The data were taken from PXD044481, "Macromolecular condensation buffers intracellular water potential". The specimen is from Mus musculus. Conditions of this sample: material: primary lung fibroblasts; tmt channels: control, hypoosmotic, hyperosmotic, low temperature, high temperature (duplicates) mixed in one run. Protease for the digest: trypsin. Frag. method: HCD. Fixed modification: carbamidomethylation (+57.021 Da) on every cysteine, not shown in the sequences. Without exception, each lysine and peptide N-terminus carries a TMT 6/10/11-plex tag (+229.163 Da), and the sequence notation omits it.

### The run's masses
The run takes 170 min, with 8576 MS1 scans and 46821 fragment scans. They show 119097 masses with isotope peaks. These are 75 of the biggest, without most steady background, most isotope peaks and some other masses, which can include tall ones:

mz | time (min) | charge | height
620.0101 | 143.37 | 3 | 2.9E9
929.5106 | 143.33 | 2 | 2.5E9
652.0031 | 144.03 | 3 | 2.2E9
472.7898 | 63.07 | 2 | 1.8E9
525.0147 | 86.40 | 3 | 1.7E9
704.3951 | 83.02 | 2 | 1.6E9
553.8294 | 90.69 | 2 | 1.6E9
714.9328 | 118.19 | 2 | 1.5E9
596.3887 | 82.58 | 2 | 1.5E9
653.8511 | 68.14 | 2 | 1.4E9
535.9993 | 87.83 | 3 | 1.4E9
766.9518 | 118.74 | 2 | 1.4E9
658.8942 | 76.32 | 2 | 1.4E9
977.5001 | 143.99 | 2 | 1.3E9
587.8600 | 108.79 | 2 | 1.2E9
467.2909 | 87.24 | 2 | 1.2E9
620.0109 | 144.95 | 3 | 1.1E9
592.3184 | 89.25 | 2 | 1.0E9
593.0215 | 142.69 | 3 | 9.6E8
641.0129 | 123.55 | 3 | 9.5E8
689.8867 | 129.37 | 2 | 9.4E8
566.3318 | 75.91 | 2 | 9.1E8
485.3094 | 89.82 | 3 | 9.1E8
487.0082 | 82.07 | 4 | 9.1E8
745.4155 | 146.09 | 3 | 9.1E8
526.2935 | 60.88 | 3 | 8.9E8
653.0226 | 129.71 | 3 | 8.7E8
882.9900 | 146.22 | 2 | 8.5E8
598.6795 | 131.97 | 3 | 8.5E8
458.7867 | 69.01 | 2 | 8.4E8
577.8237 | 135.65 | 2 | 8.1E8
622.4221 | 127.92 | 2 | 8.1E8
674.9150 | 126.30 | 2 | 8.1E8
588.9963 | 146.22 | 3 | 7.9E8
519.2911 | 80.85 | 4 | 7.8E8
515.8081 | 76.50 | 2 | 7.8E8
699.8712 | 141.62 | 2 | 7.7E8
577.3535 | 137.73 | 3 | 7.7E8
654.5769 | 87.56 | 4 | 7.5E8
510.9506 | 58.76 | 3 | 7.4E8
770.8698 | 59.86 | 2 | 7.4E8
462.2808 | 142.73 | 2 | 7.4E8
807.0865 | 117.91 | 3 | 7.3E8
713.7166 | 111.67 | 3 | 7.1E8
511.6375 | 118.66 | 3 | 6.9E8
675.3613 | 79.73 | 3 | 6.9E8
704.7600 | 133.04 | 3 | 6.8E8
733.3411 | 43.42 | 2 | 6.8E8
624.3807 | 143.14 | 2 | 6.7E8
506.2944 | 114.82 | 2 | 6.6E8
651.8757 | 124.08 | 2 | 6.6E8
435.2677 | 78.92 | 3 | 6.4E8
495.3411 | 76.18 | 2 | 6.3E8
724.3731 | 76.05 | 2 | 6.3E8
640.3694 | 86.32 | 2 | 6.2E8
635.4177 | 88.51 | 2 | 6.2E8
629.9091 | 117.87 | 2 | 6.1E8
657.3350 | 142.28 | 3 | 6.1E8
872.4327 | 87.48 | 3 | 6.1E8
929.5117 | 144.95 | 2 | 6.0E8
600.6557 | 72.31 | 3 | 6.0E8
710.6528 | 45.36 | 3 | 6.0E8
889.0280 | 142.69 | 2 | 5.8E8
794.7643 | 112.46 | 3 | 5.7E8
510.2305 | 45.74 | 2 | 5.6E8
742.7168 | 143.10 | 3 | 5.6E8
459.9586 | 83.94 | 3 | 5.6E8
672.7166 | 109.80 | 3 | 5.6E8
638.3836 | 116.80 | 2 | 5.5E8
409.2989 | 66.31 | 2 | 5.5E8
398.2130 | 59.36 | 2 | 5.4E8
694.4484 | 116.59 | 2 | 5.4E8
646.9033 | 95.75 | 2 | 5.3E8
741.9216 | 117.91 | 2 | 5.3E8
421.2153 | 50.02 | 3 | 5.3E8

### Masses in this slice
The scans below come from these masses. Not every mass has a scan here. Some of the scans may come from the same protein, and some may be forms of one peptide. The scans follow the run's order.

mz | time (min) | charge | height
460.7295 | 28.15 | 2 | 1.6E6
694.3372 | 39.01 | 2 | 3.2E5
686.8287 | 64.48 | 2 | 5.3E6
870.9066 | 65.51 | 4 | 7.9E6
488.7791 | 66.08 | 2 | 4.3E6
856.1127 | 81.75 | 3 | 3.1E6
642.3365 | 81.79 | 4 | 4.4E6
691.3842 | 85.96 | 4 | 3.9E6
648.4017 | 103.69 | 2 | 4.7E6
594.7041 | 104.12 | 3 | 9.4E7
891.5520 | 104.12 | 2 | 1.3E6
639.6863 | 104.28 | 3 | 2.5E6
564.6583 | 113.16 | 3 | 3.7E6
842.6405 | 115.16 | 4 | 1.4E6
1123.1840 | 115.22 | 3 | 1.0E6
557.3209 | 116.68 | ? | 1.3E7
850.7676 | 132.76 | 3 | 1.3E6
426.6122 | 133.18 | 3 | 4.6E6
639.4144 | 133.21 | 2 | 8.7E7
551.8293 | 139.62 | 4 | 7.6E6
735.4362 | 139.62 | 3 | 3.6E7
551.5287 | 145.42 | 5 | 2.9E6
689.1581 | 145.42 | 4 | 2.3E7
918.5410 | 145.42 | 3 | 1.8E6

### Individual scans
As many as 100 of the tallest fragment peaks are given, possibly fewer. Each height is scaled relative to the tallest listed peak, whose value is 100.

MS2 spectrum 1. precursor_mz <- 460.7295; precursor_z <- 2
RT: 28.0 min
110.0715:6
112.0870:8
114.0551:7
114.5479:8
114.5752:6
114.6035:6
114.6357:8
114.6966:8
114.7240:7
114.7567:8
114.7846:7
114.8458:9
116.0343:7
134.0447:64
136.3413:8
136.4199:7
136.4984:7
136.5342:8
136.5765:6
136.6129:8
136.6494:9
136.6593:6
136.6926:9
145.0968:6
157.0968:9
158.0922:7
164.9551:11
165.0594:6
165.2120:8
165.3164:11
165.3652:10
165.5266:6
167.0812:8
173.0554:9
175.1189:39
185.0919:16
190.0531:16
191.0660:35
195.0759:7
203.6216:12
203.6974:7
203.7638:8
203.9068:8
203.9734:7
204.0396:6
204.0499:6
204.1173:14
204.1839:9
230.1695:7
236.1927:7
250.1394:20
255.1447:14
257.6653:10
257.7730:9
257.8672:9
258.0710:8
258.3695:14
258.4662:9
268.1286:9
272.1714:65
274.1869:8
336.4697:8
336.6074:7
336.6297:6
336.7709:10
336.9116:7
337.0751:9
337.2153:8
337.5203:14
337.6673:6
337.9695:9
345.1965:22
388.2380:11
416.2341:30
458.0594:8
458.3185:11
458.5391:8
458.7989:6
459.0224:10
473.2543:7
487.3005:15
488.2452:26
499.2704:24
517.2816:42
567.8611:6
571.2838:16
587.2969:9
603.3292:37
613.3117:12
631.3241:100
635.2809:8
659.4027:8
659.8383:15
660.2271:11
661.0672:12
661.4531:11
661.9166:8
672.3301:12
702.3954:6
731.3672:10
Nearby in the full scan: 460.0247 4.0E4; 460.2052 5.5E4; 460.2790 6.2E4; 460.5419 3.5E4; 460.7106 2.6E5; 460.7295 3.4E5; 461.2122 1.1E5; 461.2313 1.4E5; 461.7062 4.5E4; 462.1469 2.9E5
Assignments: none
Interpretation: unassigned

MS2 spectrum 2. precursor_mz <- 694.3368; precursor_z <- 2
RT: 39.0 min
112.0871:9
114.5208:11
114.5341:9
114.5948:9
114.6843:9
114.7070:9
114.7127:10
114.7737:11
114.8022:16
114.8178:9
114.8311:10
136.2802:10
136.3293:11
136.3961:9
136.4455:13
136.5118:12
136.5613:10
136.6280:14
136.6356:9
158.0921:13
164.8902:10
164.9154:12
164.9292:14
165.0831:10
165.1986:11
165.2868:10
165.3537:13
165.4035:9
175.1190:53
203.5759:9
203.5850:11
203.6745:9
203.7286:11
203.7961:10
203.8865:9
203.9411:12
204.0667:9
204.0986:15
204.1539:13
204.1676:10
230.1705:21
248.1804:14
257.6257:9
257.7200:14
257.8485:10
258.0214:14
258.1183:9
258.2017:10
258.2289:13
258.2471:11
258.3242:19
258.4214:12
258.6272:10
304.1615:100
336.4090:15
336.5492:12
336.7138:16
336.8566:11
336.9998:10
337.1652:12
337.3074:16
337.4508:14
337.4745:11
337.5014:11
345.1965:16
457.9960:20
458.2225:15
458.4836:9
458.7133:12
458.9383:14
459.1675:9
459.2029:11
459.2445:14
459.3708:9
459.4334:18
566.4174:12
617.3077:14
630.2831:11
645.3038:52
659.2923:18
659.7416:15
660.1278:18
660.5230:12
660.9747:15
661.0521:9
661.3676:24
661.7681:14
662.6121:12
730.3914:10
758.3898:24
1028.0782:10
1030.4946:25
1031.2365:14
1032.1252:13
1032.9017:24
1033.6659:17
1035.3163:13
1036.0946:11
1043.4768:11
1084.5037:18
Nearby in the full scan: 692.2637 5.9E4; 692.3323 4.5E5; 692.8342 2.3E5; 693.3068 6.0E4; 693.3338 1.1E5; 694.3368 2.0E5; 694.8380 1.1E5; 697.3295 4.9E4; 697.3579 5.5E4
Assignments:
y_1 +R	175.1190
y_2 +E	304.1615
y_5 +PND	630.2831
y_9	1043.4768
b_1 +D	345.1965
b_2 +N	459.2445
b_4 +GE	645.3038
b_5 +L	758.3898
b_8 +PND	1084.5037
y_1-NH3	158.0921
a_4	617.3077
a_5	730.3914
immonium R-NH3	112.0871
intact tag	230.1705
Interpretation: DNGELPNDER
Estimated confidence: confident
From: Neuronal cell adhesion molecule (Nrcam, Q810U4)

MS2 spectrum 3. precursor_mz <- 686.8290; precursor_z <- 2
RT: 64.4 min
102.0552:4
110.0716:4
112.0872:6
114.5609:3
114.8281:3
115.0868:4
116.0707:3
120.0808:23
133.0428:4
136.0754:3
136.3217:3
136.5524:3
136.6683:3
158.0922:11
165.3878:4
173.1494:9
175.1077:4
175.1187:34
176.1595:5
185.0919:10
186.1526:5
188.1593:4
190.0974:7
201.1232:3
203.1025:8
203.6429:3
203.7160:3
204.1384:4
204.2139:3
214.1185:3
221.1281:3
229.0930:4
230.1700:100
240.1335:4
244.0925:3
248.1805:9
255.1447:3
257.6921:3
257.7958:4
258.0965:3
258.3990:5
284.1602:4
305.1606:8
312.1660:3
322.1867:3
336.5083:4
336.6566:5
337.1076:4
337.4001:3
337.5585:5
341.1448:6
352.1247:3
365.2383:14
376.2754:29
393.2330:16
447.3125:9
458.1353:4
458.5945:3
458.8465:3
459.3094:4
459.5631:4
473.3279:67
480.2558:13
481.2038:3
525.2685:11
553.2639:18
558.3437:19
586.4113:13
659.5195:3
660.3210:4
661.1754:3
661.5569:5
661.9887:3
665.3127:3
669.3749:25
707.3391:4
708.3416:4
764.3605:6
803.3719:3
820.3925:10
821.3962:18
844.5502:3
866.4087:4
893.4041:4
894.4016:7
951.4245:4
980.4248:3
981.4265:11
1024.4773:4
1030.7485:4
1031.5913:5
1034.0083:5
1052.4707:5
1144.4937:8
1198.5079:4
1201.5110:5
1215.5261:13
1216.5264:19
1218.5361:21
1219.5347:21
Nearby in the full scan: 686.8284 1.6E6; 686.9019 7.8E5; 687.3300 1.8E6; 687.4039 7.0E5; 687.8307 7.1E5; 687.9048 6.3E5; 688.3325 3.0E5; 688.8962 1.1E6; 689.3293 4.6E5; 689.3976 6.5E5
Assignments:
y_1 +R	175.1187
y_2 +F	322.1867
y_4 +GT	480.2558
y_8	820.3925
y_9 +C	980.4248
b_1 +Y	393.2330
b_2 +C	553.2639
b_4 +PG	707.3391
b_5 +G	764.3605
b_6 +E	893.4041
y_1-NH3	158.0922
y_2-NH3	305.1606
y_8-NH3	803.3719
a_1	365.2383
a_2	525.2685
internal-GGE	244.0925
internal-PGGE	341.1448
immonium E	102.0552
immonium R-NH3	112.0872
immonium F	120.0808
immonium C(cam)	133.0428
immonium Y	136.0754
intact tag	230.1700
Interpretation: YCPGGEGTFR
Estimated confidence: confident
From: WD repeat-containing protein 74 (Wdr74, Q8VCG3)

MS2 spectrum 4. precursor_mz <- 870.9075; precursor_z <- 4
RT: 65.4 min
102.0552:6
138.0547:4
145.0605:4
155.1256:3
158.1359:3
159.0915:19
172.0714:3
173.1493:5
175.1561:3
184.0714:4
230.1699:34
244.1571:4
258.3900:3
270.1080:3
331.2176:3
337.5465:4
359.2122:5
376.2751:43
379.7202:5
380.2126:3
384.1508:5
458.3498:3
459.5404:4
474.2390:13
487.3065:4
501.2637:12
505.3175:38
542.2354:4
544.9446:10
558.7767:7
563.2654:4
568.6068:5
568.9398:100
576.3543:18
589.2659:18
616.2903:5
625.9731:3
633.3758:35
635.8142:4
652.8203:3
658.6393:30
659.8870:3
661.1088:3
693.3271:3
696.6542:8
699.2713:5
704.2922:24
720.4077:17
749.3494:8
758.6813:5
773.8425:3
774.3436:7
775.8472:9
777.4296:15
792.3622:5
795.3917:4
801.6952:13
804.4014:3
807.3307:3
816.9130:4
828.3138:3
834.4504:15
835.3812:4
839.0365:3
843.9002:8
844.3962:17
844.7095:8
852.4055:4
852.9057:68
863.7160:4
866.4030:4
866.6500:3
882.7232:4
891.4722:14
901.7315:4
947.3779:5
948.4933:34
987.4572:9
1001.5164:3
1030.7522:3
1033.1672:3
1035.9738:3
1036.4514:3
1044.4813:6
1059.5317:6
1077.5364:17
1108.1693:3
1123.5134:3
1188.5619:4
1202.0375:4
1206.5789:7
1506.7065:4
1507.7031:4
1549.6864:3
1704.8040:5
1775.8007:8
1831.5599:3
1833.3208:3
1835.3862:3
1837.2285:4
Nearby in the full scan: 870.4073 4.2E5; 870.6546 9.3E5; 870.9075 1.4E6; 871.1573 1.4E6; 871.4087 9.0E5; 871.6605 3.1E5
Assignments:
y_1 +K	376.2751
y_2 +E	505.3175
y_3 +A	576.3543
y_4 +G	633.3758
y_5 +S	720.4077
y_6 +G	777.4296
y_7 +G	834.4504
y_8 +G	891.4722
y_9 +G	948.4933
y_10 +E	1077.5364
y_11 +E	1206.5789
y_13 +NW	1506.7065
y_16 +PGD	1775.8007
b_1 +E	359.2122
b_2 +D	474.2390
b_3 +D	589.2659
b_4 +D	704.2922
b_6 +NE	947.3779
b_7^2 +K	652.8203
b_9^2 +RE	795.3917
b_10 +D	1704.8040
b_10^2	852.9057
b_10^3	568.9398
b_13^2 +PGD	987.4572
b_13^3	658.6393
b_14^2 +N	1044.4813
b_14^3	696.6542
b_15^3 +W	758.6813
b_16^2 +E	1202.0375
b_16^3	801.6952
b_17^3 +E	844.7095
b_18^3 +G	863.7160
b_19^3 +G	882.7232
b_20^3 +G	901.7315
y_2-H2O	487.3065
y_2-H2O^2	244.1571
y_6-H2O^2	380.2126
y_10-H2O	1059.5317
y_11-H2O	1188.5619
b_10-H2O^2	843.9002
b_10-NH3^2	844.3962
b_14-NH3^2	1035.9738
a_1	331.2176
parent-NH3^4	866.4030
internal-GS	145.0605
internal-GGG	172.0714
internal-DPG	270.1080
internal-PGDN	384.1508
internal-PGDNWE	699.2713
immonium E	102.0552
immonium W	159.0915
intact tag	230.1699
parent-NH3^4 iso1	866.6500
y_13 iso1	1507.7031
Interpretation: EDDDNEKREDPGDNWEEGGGGSGAEK with an M+1 precursor
Estimated confidence: confident
From: Protein CDV3 (Cdv3, Q4VAA2)

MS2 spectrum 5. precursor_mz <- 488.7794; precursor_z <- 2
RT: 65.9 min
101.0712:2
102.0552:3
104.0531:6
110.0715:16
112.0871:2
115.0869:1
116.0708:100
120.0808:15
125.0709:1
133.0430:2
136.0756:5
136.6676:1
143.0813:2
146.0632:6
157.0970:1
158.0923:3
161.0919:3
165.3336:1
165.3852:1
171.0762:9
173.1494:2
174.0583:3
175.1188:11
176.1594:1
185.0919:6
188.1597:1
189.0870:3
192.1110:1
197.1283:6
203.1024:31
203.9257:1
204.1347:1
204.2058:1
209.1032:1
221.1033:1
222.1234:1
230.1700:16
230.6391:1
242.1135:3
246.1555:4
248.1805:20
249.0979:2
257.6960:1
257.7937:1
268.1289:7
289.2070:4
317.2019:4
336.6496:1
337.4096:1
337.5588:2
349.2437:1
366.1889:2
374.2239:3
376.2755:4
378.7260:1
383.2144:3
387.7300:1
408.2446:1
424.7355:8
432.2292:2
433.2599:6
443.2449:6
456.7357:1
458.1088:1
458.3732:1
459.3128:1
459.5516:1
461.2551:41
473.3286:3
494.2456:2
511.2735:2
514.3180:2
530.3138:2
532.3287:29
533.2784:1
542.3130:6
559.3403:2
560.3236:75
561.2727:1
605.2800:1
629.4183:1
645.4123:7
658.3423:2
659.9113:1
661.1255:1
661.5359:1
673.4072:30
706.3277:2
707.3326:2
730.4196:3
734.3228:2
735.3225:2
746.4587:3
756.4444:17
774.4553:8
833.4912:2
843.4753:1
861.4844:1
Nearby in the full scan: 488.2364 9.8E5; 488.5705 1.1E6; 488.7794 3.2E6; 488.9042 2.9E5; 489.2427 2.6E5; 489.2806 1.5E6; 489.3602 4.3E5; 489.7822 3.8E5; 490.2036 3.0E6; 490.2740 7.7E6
Assignments:
y_1 +P	116.0708
y_2 +S	203.1024
b_1 +S	317.2019
b_2 +G	374.2239
b_3 +S	461.2551
b_4 +V	560.3236
b_5 +L	673.4072
b_6 +T	774.4553
b_7 +S	861.4844
y_2-H2O	185.0919
b_3-H2O	443.2449
b_4-H2O	542.3130
b_6-H2O	756.4444
b_7-H2O	843.4753
a_1	289.2070
a_3	433.2599
a_4	532.3287
a_5	645.4123
a_6	746.4587
a_7	833.4912
internal-TS-CO	161.0919
internal-TS-H2O	171.0762
internal-TS	189.0870
intact tag	230.1700
Interpretation: SGSVLTSP
Estimated confidence: confident
From: Protein FAM76B (Fam76b, Q80XP8)

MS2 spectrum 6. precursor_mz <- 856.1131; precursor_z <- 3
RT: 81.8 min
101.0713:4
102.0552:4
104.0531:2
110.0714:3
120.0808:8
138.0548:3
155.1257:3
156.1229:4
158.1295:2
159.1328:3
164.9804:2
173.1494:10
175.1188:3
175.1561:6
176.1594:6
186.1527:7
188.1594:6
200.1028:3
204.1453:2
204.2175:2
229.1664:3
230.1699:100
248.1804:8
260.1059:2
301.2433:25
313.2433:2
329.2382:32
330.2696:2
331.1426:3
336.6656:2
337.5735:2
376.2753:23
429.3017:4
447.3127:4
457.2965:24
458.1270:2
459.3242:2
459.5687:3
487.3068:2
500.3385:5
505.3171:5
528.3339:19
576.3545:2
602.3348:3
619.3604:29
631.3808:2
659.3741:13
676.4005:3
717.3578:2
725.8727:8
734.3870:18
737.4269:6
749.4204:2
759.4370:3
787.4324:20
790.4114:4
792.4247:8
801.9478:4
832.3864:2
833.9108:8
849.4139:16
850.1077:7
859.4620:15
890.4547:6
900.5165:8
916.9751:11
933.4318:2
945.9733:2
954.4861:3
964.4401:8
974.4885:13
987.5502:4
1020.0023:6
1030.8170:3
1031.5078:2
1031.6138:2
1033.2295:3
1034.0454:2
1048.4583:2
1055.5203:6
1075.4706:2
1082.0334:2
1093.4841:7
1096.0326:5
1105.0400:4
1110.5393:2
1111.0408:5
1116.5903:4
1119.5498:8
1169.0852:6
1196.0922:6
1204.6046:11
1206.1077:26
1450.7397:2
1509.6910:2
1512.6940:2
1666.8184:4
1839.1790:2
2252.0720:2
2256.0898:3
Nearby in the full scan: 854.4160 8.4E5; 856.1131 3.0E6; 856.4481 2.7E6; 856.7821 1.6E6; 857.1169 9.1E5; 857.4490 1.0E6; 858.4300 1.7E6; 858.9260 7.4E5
Assignments:
y_1 +K	376.2753
y_2 +E	505.3171
y_3 +N	619.3604
y_4 +D	734.3870
y_5 +D	849.4139
y_6 +D	964.4401
y_7 +E	1093.4841
y_8 +K	1450.7397
y_8^2	725.8727
y_10 +SE	1666.8184
y_10^2	833.9108
y_11^2 +I	890.4547
y_12^2 +Q	954.4861
y_13^2 +M	1020.0023
y_14^2 +A	1055.5203
y_15^2 +Q	1119.5498
b_1 +V	329.2382
b_2 +Q	457.2965
b_3 +A	528.3339
b_4 +M	659.3741
b_5 +Q	787.4324
b_6 +I	900.5165
b_7 +S	987.5502
b_8 +E	1116.5903
b_9^2 +K	737.4269
b_10^2 +E	801.9478
b_11^2 +D	859.4620
b_12^2 +D	916.9751
b_13^2 +D	974.4885
b_14^2 +N	1031.5078
b_15^2 +E	1096.0326
y_2-H2O	487.3068
y_3-NH3	602.3348
y_4-NH3	717.3578
y_5-NH3	832.3864
y_7-H2O	1075.4706
y_12-NH3^2	945.9733
y_15-H2O^2	1110.5393
y_15-NH3^2	1111.0408
a_1	301.2433
a_2	429.3017
a_3	500.3385
a_4	631.3808
a_5	759.4370
parent-H2O^3	850.1077
internal-QA	200.1028
internal-MQ	260.1059
internal-QAM	331.1426
immonium Q	101.0713
immonium E	102.0552
immonium M	104.0531
intact tag	230.1699
Interpretation: VQAMQISEKEDDDNEK
Estimated confidence: confident
From: Protein CDV3 (Cdv3, Q4VAA2)

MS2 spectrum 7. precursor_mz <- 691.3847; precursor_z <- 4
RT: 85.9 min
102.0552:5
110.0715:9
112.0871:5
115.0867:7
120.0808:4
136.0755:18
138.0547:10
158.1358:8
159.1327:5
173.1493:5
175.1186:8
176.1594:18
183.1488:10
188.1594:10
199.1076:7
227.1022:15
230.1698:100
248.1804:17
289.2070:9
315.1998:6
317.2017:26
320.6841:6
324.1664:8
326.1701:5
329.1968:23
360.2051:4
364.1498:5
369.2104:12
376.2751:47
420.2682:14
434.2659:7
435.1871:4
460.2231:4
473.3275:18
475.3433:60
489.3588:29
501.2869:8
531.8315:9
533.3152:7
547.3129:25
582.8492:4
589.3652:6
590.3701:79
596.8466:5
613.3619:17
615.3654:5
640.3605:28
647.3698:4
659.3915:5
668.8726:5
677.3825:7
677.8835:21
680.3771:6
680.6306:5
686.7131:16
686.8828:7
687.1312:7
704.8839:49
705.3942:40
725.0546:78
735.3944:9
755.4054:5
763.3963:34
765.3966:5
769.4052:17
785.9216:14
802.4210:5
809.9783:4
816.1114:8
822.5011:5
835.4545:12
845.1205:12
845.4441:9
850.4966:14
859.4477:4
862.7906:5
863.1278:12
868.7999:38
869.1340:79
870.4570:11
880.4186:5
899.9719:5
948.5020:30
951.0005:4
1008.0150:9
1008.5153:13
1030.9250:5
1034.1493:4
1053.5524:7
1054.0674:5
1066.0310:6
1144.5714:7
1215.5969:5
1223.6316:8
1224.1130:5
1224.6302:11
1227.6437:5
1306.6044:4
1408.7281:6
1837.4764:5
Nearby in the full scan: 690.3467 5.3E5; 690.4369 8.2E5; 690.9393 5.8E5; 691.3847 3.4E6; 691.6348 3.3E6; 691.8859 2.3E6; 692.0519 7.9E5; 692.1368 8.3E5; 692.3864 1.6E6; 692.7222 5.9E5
Assignments:
y_1 +K	376.2751
y_2 +V	475.3433
y_3 +D	590.3701
y_4 +N(+0.98)	705.3942
y_5^2 +K	531.8315
y_6^2 +Y	613.3619
y_7^2 +E	677.8835
y_8^2 +D	735.3944
y_9^2 +T	785.9216
y_10^2 +V	835.4545
y_11^2 +E	899.9719
y_12^2 +P	948.5020
y_17^3	816.1114
b_1 +S	317.2017
b_3 +PS	501.2869
b_4^2 +R	329.1968
b_6^2 +PL	434.2659
b_8^2 +PE	547.3129
b_9^2 +V	596.8466
b_10^2 +T	647.3698
b_11^2 +D	704.8839
b_12^2 +E	769.4052
b_14^3 +YK	686.7131
b_15^3 +N(+0.98)	725.0546
b_16^3 +D	763.3963
y_7-H2O^2	668.8726
b_4-NH3	640.3605
b_4-NH3^2	320.6841
b_5-NH3^2	369.2104
b_6-NH3	850.4966
a_1	289.2070
parent-H2O^4	686.8828
parent-NH3^4	687.1312
internal-PE-CO	199.1076
internal-PE	227.1022
internal-PEV	326.1701
internal-DEYK	765.3966
immonium E	102.0552
immonium R-NH3	112.0871
immonium Y	136.0755
intact tag	230.1698
Interpretation: SPSRPLPEVTDEYKN(+0.98)DVK
Estimated confidence: confident
From: Lupus La protein homolog (Ssb, P32067)

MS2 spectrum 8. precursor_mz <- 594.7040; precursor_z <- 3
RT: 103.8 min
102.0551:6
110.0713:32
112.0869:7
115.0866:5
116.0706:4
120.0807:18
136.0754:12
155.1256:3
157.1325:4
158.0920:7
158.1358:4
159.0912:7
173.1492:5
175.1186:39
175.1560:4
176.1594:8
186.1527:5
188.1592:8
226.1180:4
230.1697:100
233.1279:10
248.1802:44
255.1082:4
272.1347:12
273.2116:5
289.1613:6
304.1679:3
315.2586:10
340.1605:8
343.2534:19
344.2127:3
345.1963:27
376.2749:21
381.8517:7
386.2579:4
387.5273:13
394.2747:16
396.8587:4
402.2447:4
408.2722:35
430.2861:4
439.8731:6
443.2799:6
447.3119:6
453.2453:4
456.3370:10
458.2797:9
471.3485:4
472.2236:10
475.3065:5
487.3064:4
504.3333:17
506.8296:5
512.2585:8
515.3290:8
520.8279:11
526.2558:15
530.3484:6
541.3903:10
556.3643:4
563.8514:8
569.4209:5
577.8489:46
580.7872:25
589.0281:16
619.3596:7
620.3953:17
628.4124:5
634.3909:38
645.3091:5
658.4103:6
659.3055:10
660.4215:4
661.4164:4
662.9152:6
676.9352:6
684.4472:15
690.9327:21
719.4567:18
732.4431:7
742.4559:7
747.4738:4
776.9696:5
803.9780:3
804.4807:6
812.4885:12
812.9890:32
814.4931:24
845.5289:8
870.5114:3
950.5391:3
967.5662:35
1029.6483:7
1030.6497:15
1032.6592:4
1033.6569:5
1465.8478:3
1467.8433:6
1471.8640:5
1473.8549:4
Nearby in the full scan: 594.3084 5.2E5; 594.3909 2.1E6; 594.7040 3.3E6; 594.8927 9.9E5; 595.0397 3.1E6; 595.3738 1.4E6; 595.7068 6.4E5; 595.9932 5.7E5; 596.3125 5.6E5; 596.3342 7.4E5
Assignments:
y_1 +R	175.1186
y_2 +N	289.1613
y_3 +I	402.2447
y_4 +L	515.3290
y_5 +L	628.4124
y_6 +N	742.4559
y_7 +Q	870.5114
y_8 +P	967.5662
y_9^2 +K	662.9152
y_10^2 +L	719.4567
b_1 +D	345.1963
b_2 +L	458.2797
b_3^2 +K	408.2722
b_5^2 +PQ	520.8279
b_6^2 +N	577.8489
b_7^2 +L	634.3909
b_8^2 +L	690.9327
b_9^2 +I	747.4738
y_1-NH3	158.0920
y_2-NH3	272.1347
y_8-NH3	950.5391
a_2	430.2861
parent-NH3^3	589.0281
internal-PQN	340.1605
internal-PQNL	453.2453
immonium R-NH3	112.0869
intact tag	230.1697
Interpretation: DLKPQNLLINR
Estimated confidence: confident
From: Cyclin-dependent kinase 5 (Cdk5, P49615)

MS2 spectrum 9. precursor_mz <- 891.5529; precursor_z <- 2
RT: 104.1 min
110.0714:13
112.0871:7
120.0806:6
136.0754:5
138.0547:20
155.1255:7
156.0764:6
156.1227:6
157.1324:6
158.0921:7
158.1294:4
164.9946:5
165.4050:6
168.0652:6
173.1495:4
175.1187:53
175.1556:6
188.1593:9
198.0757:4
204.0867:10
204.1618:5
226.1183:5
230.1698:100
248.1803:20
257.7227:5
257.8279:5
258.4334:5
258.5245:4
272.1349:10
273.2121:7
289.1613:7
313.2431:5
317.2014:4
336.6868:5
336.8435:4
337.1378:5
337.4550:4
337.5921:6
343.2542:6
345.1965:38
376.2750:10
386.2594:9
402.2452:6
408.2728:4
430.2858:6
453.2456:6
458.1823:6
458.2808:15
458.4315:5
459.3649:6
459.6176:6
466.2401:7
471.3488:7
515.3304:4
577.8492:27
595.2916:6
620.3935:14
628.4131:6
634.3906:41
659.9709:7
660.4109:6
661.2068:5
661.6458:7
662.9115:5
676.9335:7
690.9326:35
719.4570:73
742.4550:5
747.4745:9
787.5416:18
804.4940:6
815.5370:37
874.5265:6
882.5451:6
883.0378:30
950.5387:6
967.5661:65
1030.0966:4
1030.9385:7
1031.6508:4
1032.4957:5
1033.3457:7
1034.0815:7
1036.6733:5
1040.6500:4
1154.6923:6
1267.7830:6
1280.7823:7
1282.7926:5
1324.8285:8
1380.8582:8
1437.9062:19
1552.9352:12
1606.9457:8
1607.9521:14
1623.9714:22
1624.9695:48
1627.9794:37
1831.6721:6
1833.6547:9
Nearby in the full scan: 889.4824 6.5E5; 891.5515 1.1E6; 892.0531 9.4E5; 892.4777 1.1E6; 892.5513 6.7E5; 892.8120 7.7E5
The same neutral mass as scan 8, at another charge and at about the same time. Shared peaks include scan 8's y_2, y_3, y_4, y_5, y_6, y_8, y_9^2 and y_10^2.
Assignments:
y_1 +R	175.1187
y_2 +N	289.1613
y_3 +I	402.2452
y_4 +L	515.3304
y_5 +L	628.4131
y_6 +N	742.4550
y_8 +PQ	967.5661
y_9 +K	1324.8285
y_9^2	662.9115
y_10 +L	1437.9062
y_10^2	719.4570
b_1 +D	345.1965
b_2 +L	458.2808
b_3 +K	815.5370
b_5 +PQ	1040.6500
b_6 +N	1154.6923
b_6^2	577.8492
b_7 +L	1267.7830
b_7^2	634.3906
b_8 +L	1380.8582
b_8^2	690.9326
b_9^2 +I	747.4745
b_10^2 +N	804.4940
y_1-NH3	158.0921
y_2-NH3	272.1349
y_8-NH3	950.5387
a_1	317.2014
a_2	430.2858
a_3	787.5416
parent-H2O^2	882.5451
parent-NH3^2	883.0378
internal-PQ	226.1183
internal-PQNL	453.2456
internal-LK	471.3488
immonium R-NH3	112.0871
intact tag	230.1698
Interpretation: DLKPQNLLINR
Estimated confidence: confident
From: Cyclin-dependent kinase 5 (Cdk5, P49615)

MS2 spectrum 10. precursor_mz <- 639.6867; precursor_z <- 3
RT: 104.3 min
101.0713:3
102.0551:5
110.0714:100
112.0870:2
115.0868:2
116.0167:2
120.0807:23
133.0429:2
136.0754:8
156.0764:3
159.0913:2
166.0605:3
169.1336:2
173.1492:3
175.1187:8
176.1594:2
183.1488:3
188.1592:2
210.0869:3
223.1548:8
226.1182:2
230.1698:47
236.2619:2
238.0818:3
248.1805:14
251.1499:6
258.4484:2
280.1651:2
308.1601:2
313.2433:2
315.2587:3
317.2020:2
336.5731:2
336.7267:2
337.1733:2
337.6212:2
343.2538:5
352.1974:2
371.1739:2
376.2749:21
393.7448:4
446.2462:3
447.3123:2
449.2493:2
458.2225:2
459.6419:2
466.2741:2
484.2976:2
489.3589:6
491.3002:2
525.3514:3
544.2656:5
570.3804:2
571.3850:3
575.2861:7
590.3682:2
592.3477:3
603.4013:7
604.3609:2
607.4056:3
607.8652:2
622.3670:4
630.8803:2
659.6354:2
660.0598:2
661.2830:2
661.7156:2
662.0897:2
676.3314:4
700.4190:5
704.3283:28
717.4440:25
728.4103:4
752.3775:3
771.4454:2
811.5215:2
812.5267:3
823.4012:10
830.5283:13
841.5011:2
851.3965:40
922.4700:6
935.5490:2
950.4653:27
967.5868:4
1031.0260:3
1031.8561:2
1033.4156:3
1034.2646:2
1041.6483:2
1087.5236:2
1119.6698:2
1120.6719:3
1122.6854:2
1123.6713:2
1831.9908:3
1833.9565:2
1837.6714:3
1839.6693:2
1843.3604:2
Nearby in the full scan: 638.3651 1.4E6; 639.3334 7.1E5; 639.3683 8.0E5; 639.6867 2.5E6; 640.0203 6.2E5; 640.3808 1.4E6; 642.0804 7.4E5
Assignments:
y_2 +KL	489.3589
y_3 +N	603.4013
y_4 +N	717.4440
y_5 +I	830.5283
y_6 +H	967.5868
y_6^2	484.2976
b_1 +S	317.2020
b_2 +E	446.2462
b_3 +E	575.2861
b_4 +E	704.3283
b_5 +F	851.3965
b_6 +V	950.4653
b_7 +H	1087.5236
b_7^2	544.2656
y_4-NH3	700.4190
a_4	676.3314
a_5	823.4012
a_6	922.4700
internal-HI-CO	223.1548
internal-HI	251.1499
immonium E	102.0551
immonium H	110.0714
immonium F	120.0807
intact tag	230.1698
Interpretation: SEEEFVHINNKL
Estimated confidence: confident
From: Lysine--tRNA ligase (Kars1, Q99MN1)

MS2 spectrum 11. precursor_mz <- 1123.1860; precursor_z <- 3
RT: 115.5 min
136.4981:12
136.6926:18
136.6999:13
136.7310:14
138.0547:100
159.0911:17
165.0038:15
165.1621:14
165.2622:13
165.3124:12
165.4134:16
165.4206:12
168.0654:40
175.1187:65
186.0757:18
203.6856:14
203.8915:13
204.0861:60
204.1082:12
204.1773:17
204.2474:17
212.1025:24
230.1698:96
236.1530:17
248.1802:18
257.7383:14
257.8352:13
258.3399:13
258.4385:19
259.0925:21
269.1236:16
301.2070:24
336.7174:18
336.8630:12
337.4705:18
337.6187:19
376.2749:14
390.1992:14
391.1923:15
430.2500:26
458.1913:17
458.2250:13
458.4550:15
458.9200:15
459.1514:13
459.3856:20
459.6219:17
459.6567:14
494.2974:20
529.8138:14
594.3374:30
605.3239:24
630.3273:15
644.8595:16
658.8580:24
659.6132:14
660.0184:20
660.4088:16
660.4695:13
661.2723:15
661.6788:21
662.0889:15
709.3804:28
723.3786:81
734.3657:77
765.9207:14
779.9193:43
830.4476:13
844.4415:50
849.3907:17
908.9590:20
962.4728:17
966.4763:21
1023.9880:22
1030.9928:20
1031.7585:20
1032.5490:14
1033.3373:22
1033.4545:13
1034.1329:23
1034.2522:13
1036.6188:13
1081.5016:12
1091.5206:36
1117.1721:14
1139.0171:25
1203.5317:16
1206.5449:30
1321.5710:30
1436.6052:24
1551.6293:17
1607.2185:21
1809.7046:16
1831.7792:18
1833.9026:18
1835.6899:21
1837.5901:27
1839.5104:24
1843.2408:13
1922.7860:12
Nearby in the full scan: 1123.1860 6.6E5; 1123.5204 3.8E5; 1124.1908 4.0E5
Assignments:
y_1 +R	175.1187
y_3 +SE	391.1923
y_5 +TL	605.3239
y_6 +E	734.3657
y_7 +D	849.3907
y_8 +L	962.4728
y_9 +E	1091.5206
y_10 +D	1206.5449
y_11 +D	1321.5710
y_12 +D	1436.6052
y_13 +D	1551.6293
y_15 +EE	1809.7046
y_16 +L	1922.7860
b_1 +A	301.2070
b_2 +E	430.2500
b_4 +AE	630.3273
b_5^2 +K	494.2974
b_6^2 +A	529.8138
b_7^2 +E	594.3374
b_8^2 +E	658.8580
b_9^2 +E	723.3786
b_10^2 +L	779.9193
b_11^2 +E	844.4415
b_12^2 +E	908.9590
b_13^2 +D	966.4763
b_14^2 +D	1023.9880
b_15^2 +D	1081.5016
b_16^2 +D	1139.0171
b_17^2 +E	1203.5317
parent-H2O^3	1117.1721
intact tag	230.1698
Interpretation: AEAEKAEEELEEDDDDELDETLSER
Estimated confidence: confident
From: Mitochondrial import receptor subunit TOM22 homolog (Tomm22, Q9CPQ3)

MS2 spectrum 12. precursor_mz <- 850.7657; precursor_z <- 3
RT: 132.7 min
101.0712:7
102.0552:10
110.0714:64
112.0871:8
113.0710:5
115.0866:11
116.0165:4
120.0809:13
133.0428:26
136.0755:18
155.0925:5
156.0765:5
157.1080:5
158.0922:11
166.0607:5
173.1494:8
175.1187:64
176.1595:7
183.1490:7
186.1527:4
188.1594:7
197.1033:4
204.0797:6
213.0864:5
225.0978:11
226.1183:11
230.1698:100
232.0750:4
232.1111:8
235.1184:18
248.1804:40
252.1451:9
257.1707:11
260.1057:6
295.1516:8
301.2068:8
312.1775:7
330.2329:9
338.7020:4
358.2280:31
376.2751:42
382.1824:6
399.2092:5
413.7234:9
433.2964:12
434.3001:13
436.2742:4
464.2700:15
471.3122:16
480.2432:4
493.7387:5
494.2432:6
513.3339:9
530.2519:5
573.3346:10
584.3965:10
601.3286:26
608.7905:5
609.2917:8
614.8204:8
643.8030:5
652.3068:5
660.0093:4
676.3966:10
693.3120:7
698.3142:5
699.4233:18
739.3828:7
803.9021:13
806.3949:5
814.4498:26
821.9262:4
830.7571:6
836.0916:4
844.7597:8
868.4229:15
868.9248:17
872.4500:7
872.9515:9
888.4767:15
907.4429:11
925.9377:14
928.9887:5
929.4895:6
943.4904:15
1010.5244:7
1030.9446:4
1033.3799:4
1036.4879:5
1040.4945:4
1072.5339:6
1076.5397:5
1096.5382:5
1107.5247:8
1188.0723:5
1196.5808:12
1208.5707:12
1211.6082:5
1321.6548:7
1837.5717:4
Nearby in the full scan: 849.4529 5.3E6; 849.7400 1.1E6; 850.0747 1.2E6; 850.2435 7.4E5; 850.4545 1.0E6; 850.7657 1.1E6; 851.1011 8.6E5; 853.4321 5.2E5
Assignments:
y_1 +R	175.1187
y_2 +H	312.1775
y_3 +S	399.2092
y_4 +M	530.2519
y_5 +Y	693.3120
y_6 +L	806.3949
y_7 +T	907.4429
y_8 +E	1036.4879
y_9 +A	1107.5247
y_10 +T	1208.5707
y_11 +I	1321.6548
y_12^2 +R	739.3828
y_13^2 +E	803.9021
y_14^2 +E	868.4229
y_15^2 +D	925.9377
y_18^2 +LLD	1096.5382
b_1 +Q	358.2280
b_2 +L	471.3122
b_3 +L	584.3965
b_4 +D	699.4233
b_5 +D	814.4498
b_6 +E	943.4904
b_7 +E	1072.5339
b_8^2 +R	614.8204
b_12^2	821.9262
b_13^2 +T	872.4500
b_14^2 +L	928.9887
b_15^2 +Y	1010.5244
y_1-H2O	157.1080
y_1-NH3	158.0922
y_2-NH3	295.1516
y_3-NH3	382.1824
b_8-NH3	1211.6082
a_1	330.2329
parent-NH3^3	844.7597
internal-SH-CO	197.1033
internal-SH	225.0978
immonium Q	101.0712
immonium E	102.0552
immonium H	110.0714
immonium R-NH3	112.0871
immonium Y	136.0755
intact tag	230.1698
y_14^2 iso1	868.9248
b_13^2 iso1	872.9515
b_14^2 iso1	929.4895
Interpretation: QLLDDEERITAETLYMSHR with an M+1 precursor
Estimated confidence: confident
From: Extended synaptotagmin-1 (Esyt1, Q3U7R1)

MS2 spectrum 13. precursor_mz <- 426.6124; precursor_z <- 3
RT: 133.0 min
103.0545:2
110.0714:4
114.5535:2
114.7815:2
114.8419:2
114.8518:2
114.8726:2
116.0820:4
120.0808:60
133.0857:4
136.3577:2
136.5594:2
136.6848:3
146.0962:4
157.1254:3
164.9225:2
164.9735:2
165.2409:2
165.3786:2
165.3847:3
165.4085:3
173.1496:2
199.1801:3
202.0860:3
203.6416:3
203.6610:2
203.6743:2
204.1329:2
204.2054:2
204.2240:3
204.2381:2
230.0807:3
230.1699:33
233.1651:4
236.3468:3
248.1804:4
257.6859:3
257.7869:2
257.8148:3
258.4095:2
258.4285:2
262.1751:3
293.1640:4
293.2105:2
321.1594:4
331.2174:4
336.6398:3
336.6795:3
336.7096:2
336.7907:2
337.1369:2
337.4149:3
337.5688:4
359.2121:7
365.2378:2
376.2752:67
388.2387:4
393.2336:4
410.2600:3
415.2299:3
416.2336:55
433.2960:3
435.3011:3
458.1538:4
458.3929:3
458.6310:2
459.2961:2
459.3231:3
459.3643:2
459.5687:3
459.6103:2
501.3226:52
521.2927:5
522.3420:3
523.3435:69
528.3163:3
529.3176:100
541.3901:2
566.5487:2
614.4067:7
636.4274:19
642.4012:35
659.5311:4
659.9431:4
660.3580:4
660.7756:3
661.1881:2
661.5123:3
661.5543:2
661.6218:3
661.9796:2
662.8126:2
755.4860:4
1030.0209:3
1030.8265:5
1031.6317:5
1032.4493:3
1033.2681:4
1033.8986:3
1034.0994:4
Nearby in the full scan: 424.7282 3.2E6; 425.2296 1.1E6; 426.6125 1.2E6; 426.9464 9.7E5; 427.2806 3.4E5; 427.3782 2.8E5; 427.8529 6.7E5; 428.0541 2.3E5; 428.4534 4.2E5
Assignments:
y_1 +K	376.2752
y_2 +F	523.3435
y_2^2	262.1751
y_3 +L	636.4274
b_1 +E	359.2121
b_2 +G	416.2336
b_3 +I	529.3176
b_4 +I	642.4012
b_5 +L	755.4860
a_1	331.2174
a_2	388.2387
a_3	501.3226
a_4	614.4067
immonium F	120.0808
intact tag	230.1699
Interpretation: EGIILFK
Estimated confidence: probable
From: Lupus La protein homolog (Ssb, P32067)

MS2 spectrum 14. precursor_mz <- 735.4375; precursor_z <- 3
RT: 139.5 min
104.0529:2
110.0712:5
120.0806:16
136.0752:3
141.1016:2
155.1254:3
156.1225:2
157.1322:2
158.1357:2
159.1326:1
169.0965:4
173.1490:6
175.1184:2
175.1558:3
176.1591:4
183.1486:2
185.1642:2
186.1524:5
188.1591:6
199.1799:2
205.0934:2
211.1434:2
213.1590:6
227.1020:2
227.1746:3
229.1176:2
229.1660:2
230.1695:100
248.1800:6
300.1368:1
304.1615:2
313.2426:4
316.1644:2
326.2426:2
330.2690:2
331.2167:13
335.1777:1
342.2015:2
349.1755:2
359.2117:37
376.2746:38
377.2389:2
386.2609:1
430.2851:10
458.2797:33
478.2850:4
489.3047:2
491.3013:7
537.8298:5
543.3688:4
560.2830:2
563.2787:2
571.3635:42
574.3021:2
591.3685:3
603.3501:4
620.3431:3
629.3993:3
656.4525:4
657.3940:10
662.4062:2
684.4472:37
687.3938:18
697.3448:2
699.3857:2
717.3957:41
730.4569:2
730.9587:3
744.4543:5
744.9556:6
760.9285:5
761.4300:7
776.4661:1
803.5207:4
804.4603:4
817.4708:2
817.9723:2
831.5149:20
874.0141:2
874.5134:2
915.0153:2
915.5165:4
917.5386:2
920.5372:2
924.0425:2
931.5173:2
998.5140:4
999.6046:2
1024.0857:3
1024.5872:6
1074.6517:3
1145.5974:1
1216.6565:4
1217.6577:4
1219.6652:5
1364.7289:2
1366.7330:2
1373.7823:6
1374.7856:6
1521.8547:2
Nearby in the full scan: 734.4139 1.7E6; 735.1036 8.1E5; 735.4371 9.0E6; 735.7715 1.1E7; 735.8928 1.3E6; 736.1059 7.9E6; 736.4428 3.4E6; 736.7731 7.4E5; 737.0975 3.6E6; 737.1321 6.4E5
Assignments:
y_1 +K	376.2746
y_2 +D	491.3013
y_3 +E	620.3431
y_4 +P	717.3957
y_5 +K	1074.6517
y_5^2	537.8298
y_6^2 +M	603.3501
y_8 +PA	1373.7823
y_8^2	687.3938
y_9^2 +F	760.9285
y_10^2 +L	817.4708
y_11^2 +L	874.0141
b_1 +E	359.2117
b_2 +V	458.2797
b_3 +L	571.3635
b_4 +L	684.4472
b_5 +F	831.5149
b_7 +PA	999.6046
b_9^2 +MK	744.4543
b_12^2 +PED	915.0153
y_4-H2O	699.3857
a_1	331.2167
a_2	430.2851
a_3	543.3688
a_4	656.4525
a_5	803.5207
internal-PA-CO	141.1016
internal-PA	169.0965
internal-VL-CO	185.1642
internal-LL-CO	199.1799
internal-VL	213.1590
internal-PE	227.1020
internal-LL	227.1746
internal-PAM	300.1368
internal-FPA	316.1644
internal-VLL	326.2426
internal-MK	489.3047
internal-PAMK	657.3940
immonium M	104.0529
immonium F	120.0806
intact tag	230.1695
b_9^2 iso1	744.9556
y_9^2 iso1	761.4300
y_10^2 iso1	817.9723
y_11^2 iso1	874.5134
y_8 iso1	1374.7856
Interpretation: EVLLFPAMKPEDK
Estimated confidence: confident
From: Lysine--tRNA ligase (Kars1, Q99MN1)

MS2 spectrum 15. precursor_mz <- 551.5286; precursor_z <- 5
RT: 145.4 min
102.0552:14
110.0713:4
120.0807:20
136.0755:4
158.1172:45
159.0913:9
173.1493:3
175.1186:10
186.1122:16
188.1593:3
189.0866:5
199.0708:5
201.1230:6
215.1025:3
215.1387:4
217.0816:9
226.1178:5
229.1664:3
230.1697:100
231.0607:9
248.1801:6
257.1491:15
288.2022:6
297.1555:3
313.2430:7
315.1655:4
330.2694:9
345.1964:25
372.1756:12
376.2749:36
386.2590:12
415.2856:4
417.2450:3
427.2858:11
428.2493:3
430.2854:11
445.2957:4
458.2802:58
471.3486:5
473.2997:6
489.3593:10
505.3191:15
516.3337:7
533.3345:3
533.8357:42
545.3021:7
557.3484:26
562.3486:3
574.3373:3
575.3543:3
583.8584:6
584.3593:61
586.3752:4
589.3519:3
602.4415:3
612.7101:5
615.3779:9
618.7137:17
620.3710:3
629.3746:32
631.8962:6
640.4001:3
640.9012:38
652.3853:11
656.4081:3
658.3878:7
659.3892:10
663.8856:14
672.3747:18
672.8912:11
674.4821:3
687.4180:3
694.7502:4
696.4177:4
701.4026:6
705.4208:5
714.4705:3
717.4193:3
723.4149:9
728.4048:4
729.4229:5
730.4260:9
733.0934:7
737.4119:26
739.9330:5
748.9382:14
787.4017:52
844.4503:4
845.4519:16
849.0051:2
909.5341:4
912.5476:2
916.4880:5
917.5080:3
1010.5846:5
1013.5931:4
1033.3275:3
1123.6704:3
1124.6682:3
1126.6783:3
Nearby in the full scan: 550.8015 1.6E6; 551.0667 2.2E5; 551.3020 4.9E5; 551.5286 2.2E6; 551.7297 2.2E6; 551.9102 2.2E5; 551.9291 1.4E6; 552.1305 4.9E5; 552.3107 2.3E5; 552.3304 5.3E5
Assignments:
y_1 +K	376.2749
y_2 +E	505.3191
y_3 +F	652.3853
y_5^2 +GK	533.8357
y_6^2 +T	584.3593
y_7^2 +L	640.9012
y_8^2 +E	705.4208
y_9^2 +S	748.9382
y_10^3 +K	618.7137
y_11^3 +L	656.4081
y_12^3 +D	694.7502
y_13^3 +D	733.0934
b_1 +D	345.1964
b_2 +L	458.2802
b_3 +V	557.3484
b_4 +D	672.3747
b_5 +D	787.4017
b_7^2 +LK	629.3746
b_8^2 +S	672.8912
b_9^2 +E	737.4119
y_6-H2O^2	575.3543
y_7-H2O^2	631.8962
y_8-H2O^2	696.4177
y_9-H2O^2	739.9330
b_7-H2O^2	620.3710
b_8-H2O^2	663.8856
b_9-H2O^2	728.4048
a_2	430.2854
internal-SE-CO	189.0866
internal-SE-H2O	199.0708
internal-VD	215.1025
internal-LT	215.1387
internal-SE	217.0816
internal-DD	231.0607
internal-GK	415.2856
internal-KS-H2O	427.2858
internal-KS	445.2957
internal-LK	471.3486
internal-TGK	516.3337
internal-KSE	574.3373
internal-DLK	586.3752
internal-LKSE	687.4180
internal-DDLK	701.4026
immonium E	102.0552
immonium F	120.0807
intact tag	230.1697
Interpretation: DLVDDLKSELTGKFEK
Estimated confidence: confident
From: Annexin A5 (Anxa5, P48036)

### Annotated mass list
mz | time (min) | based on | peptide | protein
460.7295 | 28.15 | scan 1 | unlabelled | -
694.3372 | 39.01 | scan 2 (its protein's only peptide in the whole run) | DNGELPNDER | Nrcam (rests on one peptide)
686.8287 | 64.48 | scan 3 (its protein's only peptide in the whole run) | YCPGGEGTFR | Wdr74 (rests on one peptide)
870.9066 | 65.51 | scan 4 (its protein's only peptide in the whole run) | EDDDNEKREDPGDNWEEGGGGSGAEK with an M+1 precursor | Cdv3 (rests on one peptide)
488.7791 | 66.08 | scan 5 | SGSVLTSP | Fam76b
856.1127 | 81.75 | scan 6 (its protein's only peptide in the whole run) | VQAMQISEKEDDDNEK | Cdv3 (rests on one peptide)
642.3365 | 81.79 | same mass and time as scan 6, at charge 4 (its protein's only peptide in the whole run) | VQAMQISEKEDDDNEK | Cdv3 (rests on one peptide)
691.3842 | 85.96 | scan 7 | SPSRPLPEVTDEYKN(+0.98)DVK | Ssb
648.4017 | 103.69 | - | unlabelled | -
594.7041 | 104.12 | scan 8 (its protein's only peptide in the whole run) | DLKPQNLLINR | Cdk5 (rests on one peptide)
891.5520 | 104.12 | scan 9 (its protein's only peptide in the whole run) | DLKPQNLLINR | Cdk5 (rests on one peptide)
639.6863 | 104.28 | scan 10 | SEEEFVHINNKL | Kars1
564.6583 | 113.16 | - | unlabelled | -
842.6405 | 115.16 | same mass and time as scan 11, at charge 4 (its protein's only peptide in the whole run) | AEAEKAEEELEEDDDDELDETLSER | Tomm22 (rests on one peptide)
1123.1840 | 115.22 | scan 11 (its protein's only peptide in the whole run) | AEAEKAEEELEEDDDDELDETLSER | Tomm22 (rests on one peptide)
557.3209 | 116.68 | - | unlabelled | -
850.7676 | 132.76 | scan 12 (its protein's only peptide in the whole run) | QLLDDEERITAETLYMSHR with an M+1 precursor | Esyt1 (rests on one peptide)
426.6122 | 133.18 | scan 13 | EGIILFK | Ssb
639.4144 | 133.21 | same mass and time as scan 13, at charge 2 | EGIILFK | Ssb
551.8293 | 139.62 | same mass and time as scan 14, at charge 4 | EVLLFPAMKPEDK | Kars1
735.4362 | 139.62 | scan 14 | EVLLFPAMKPEDK | Kars1
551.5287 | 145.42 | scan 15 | DLVDDLKSELTGKFEK | Anxa5
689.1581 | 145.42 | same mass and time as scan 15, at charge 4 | DLVDDLKSELTGKFEK | Anxa5
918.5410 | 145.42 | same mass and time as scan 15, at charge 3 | DLVDDLKSELTGKFEK | Anxa5

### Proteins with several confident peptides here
- Scans 4 and 6: 2 peptides of Protein CDV3 (Cdv3, Q4VAA2). These scans cover residues 125-159 of its 281 residues.
- Scans 7 and 13: 2 peptides of Lupus La protein homolog (Ssb, P32067). These scans cover residues 92-109 and 269-275 of its 415 residues.
- Scans 10 and 14: 2 peptides of Lysine--tRNA ligase (Kars1, Q99MN1). These scans cover residues 163-174 and 564-576 of its 595 residues.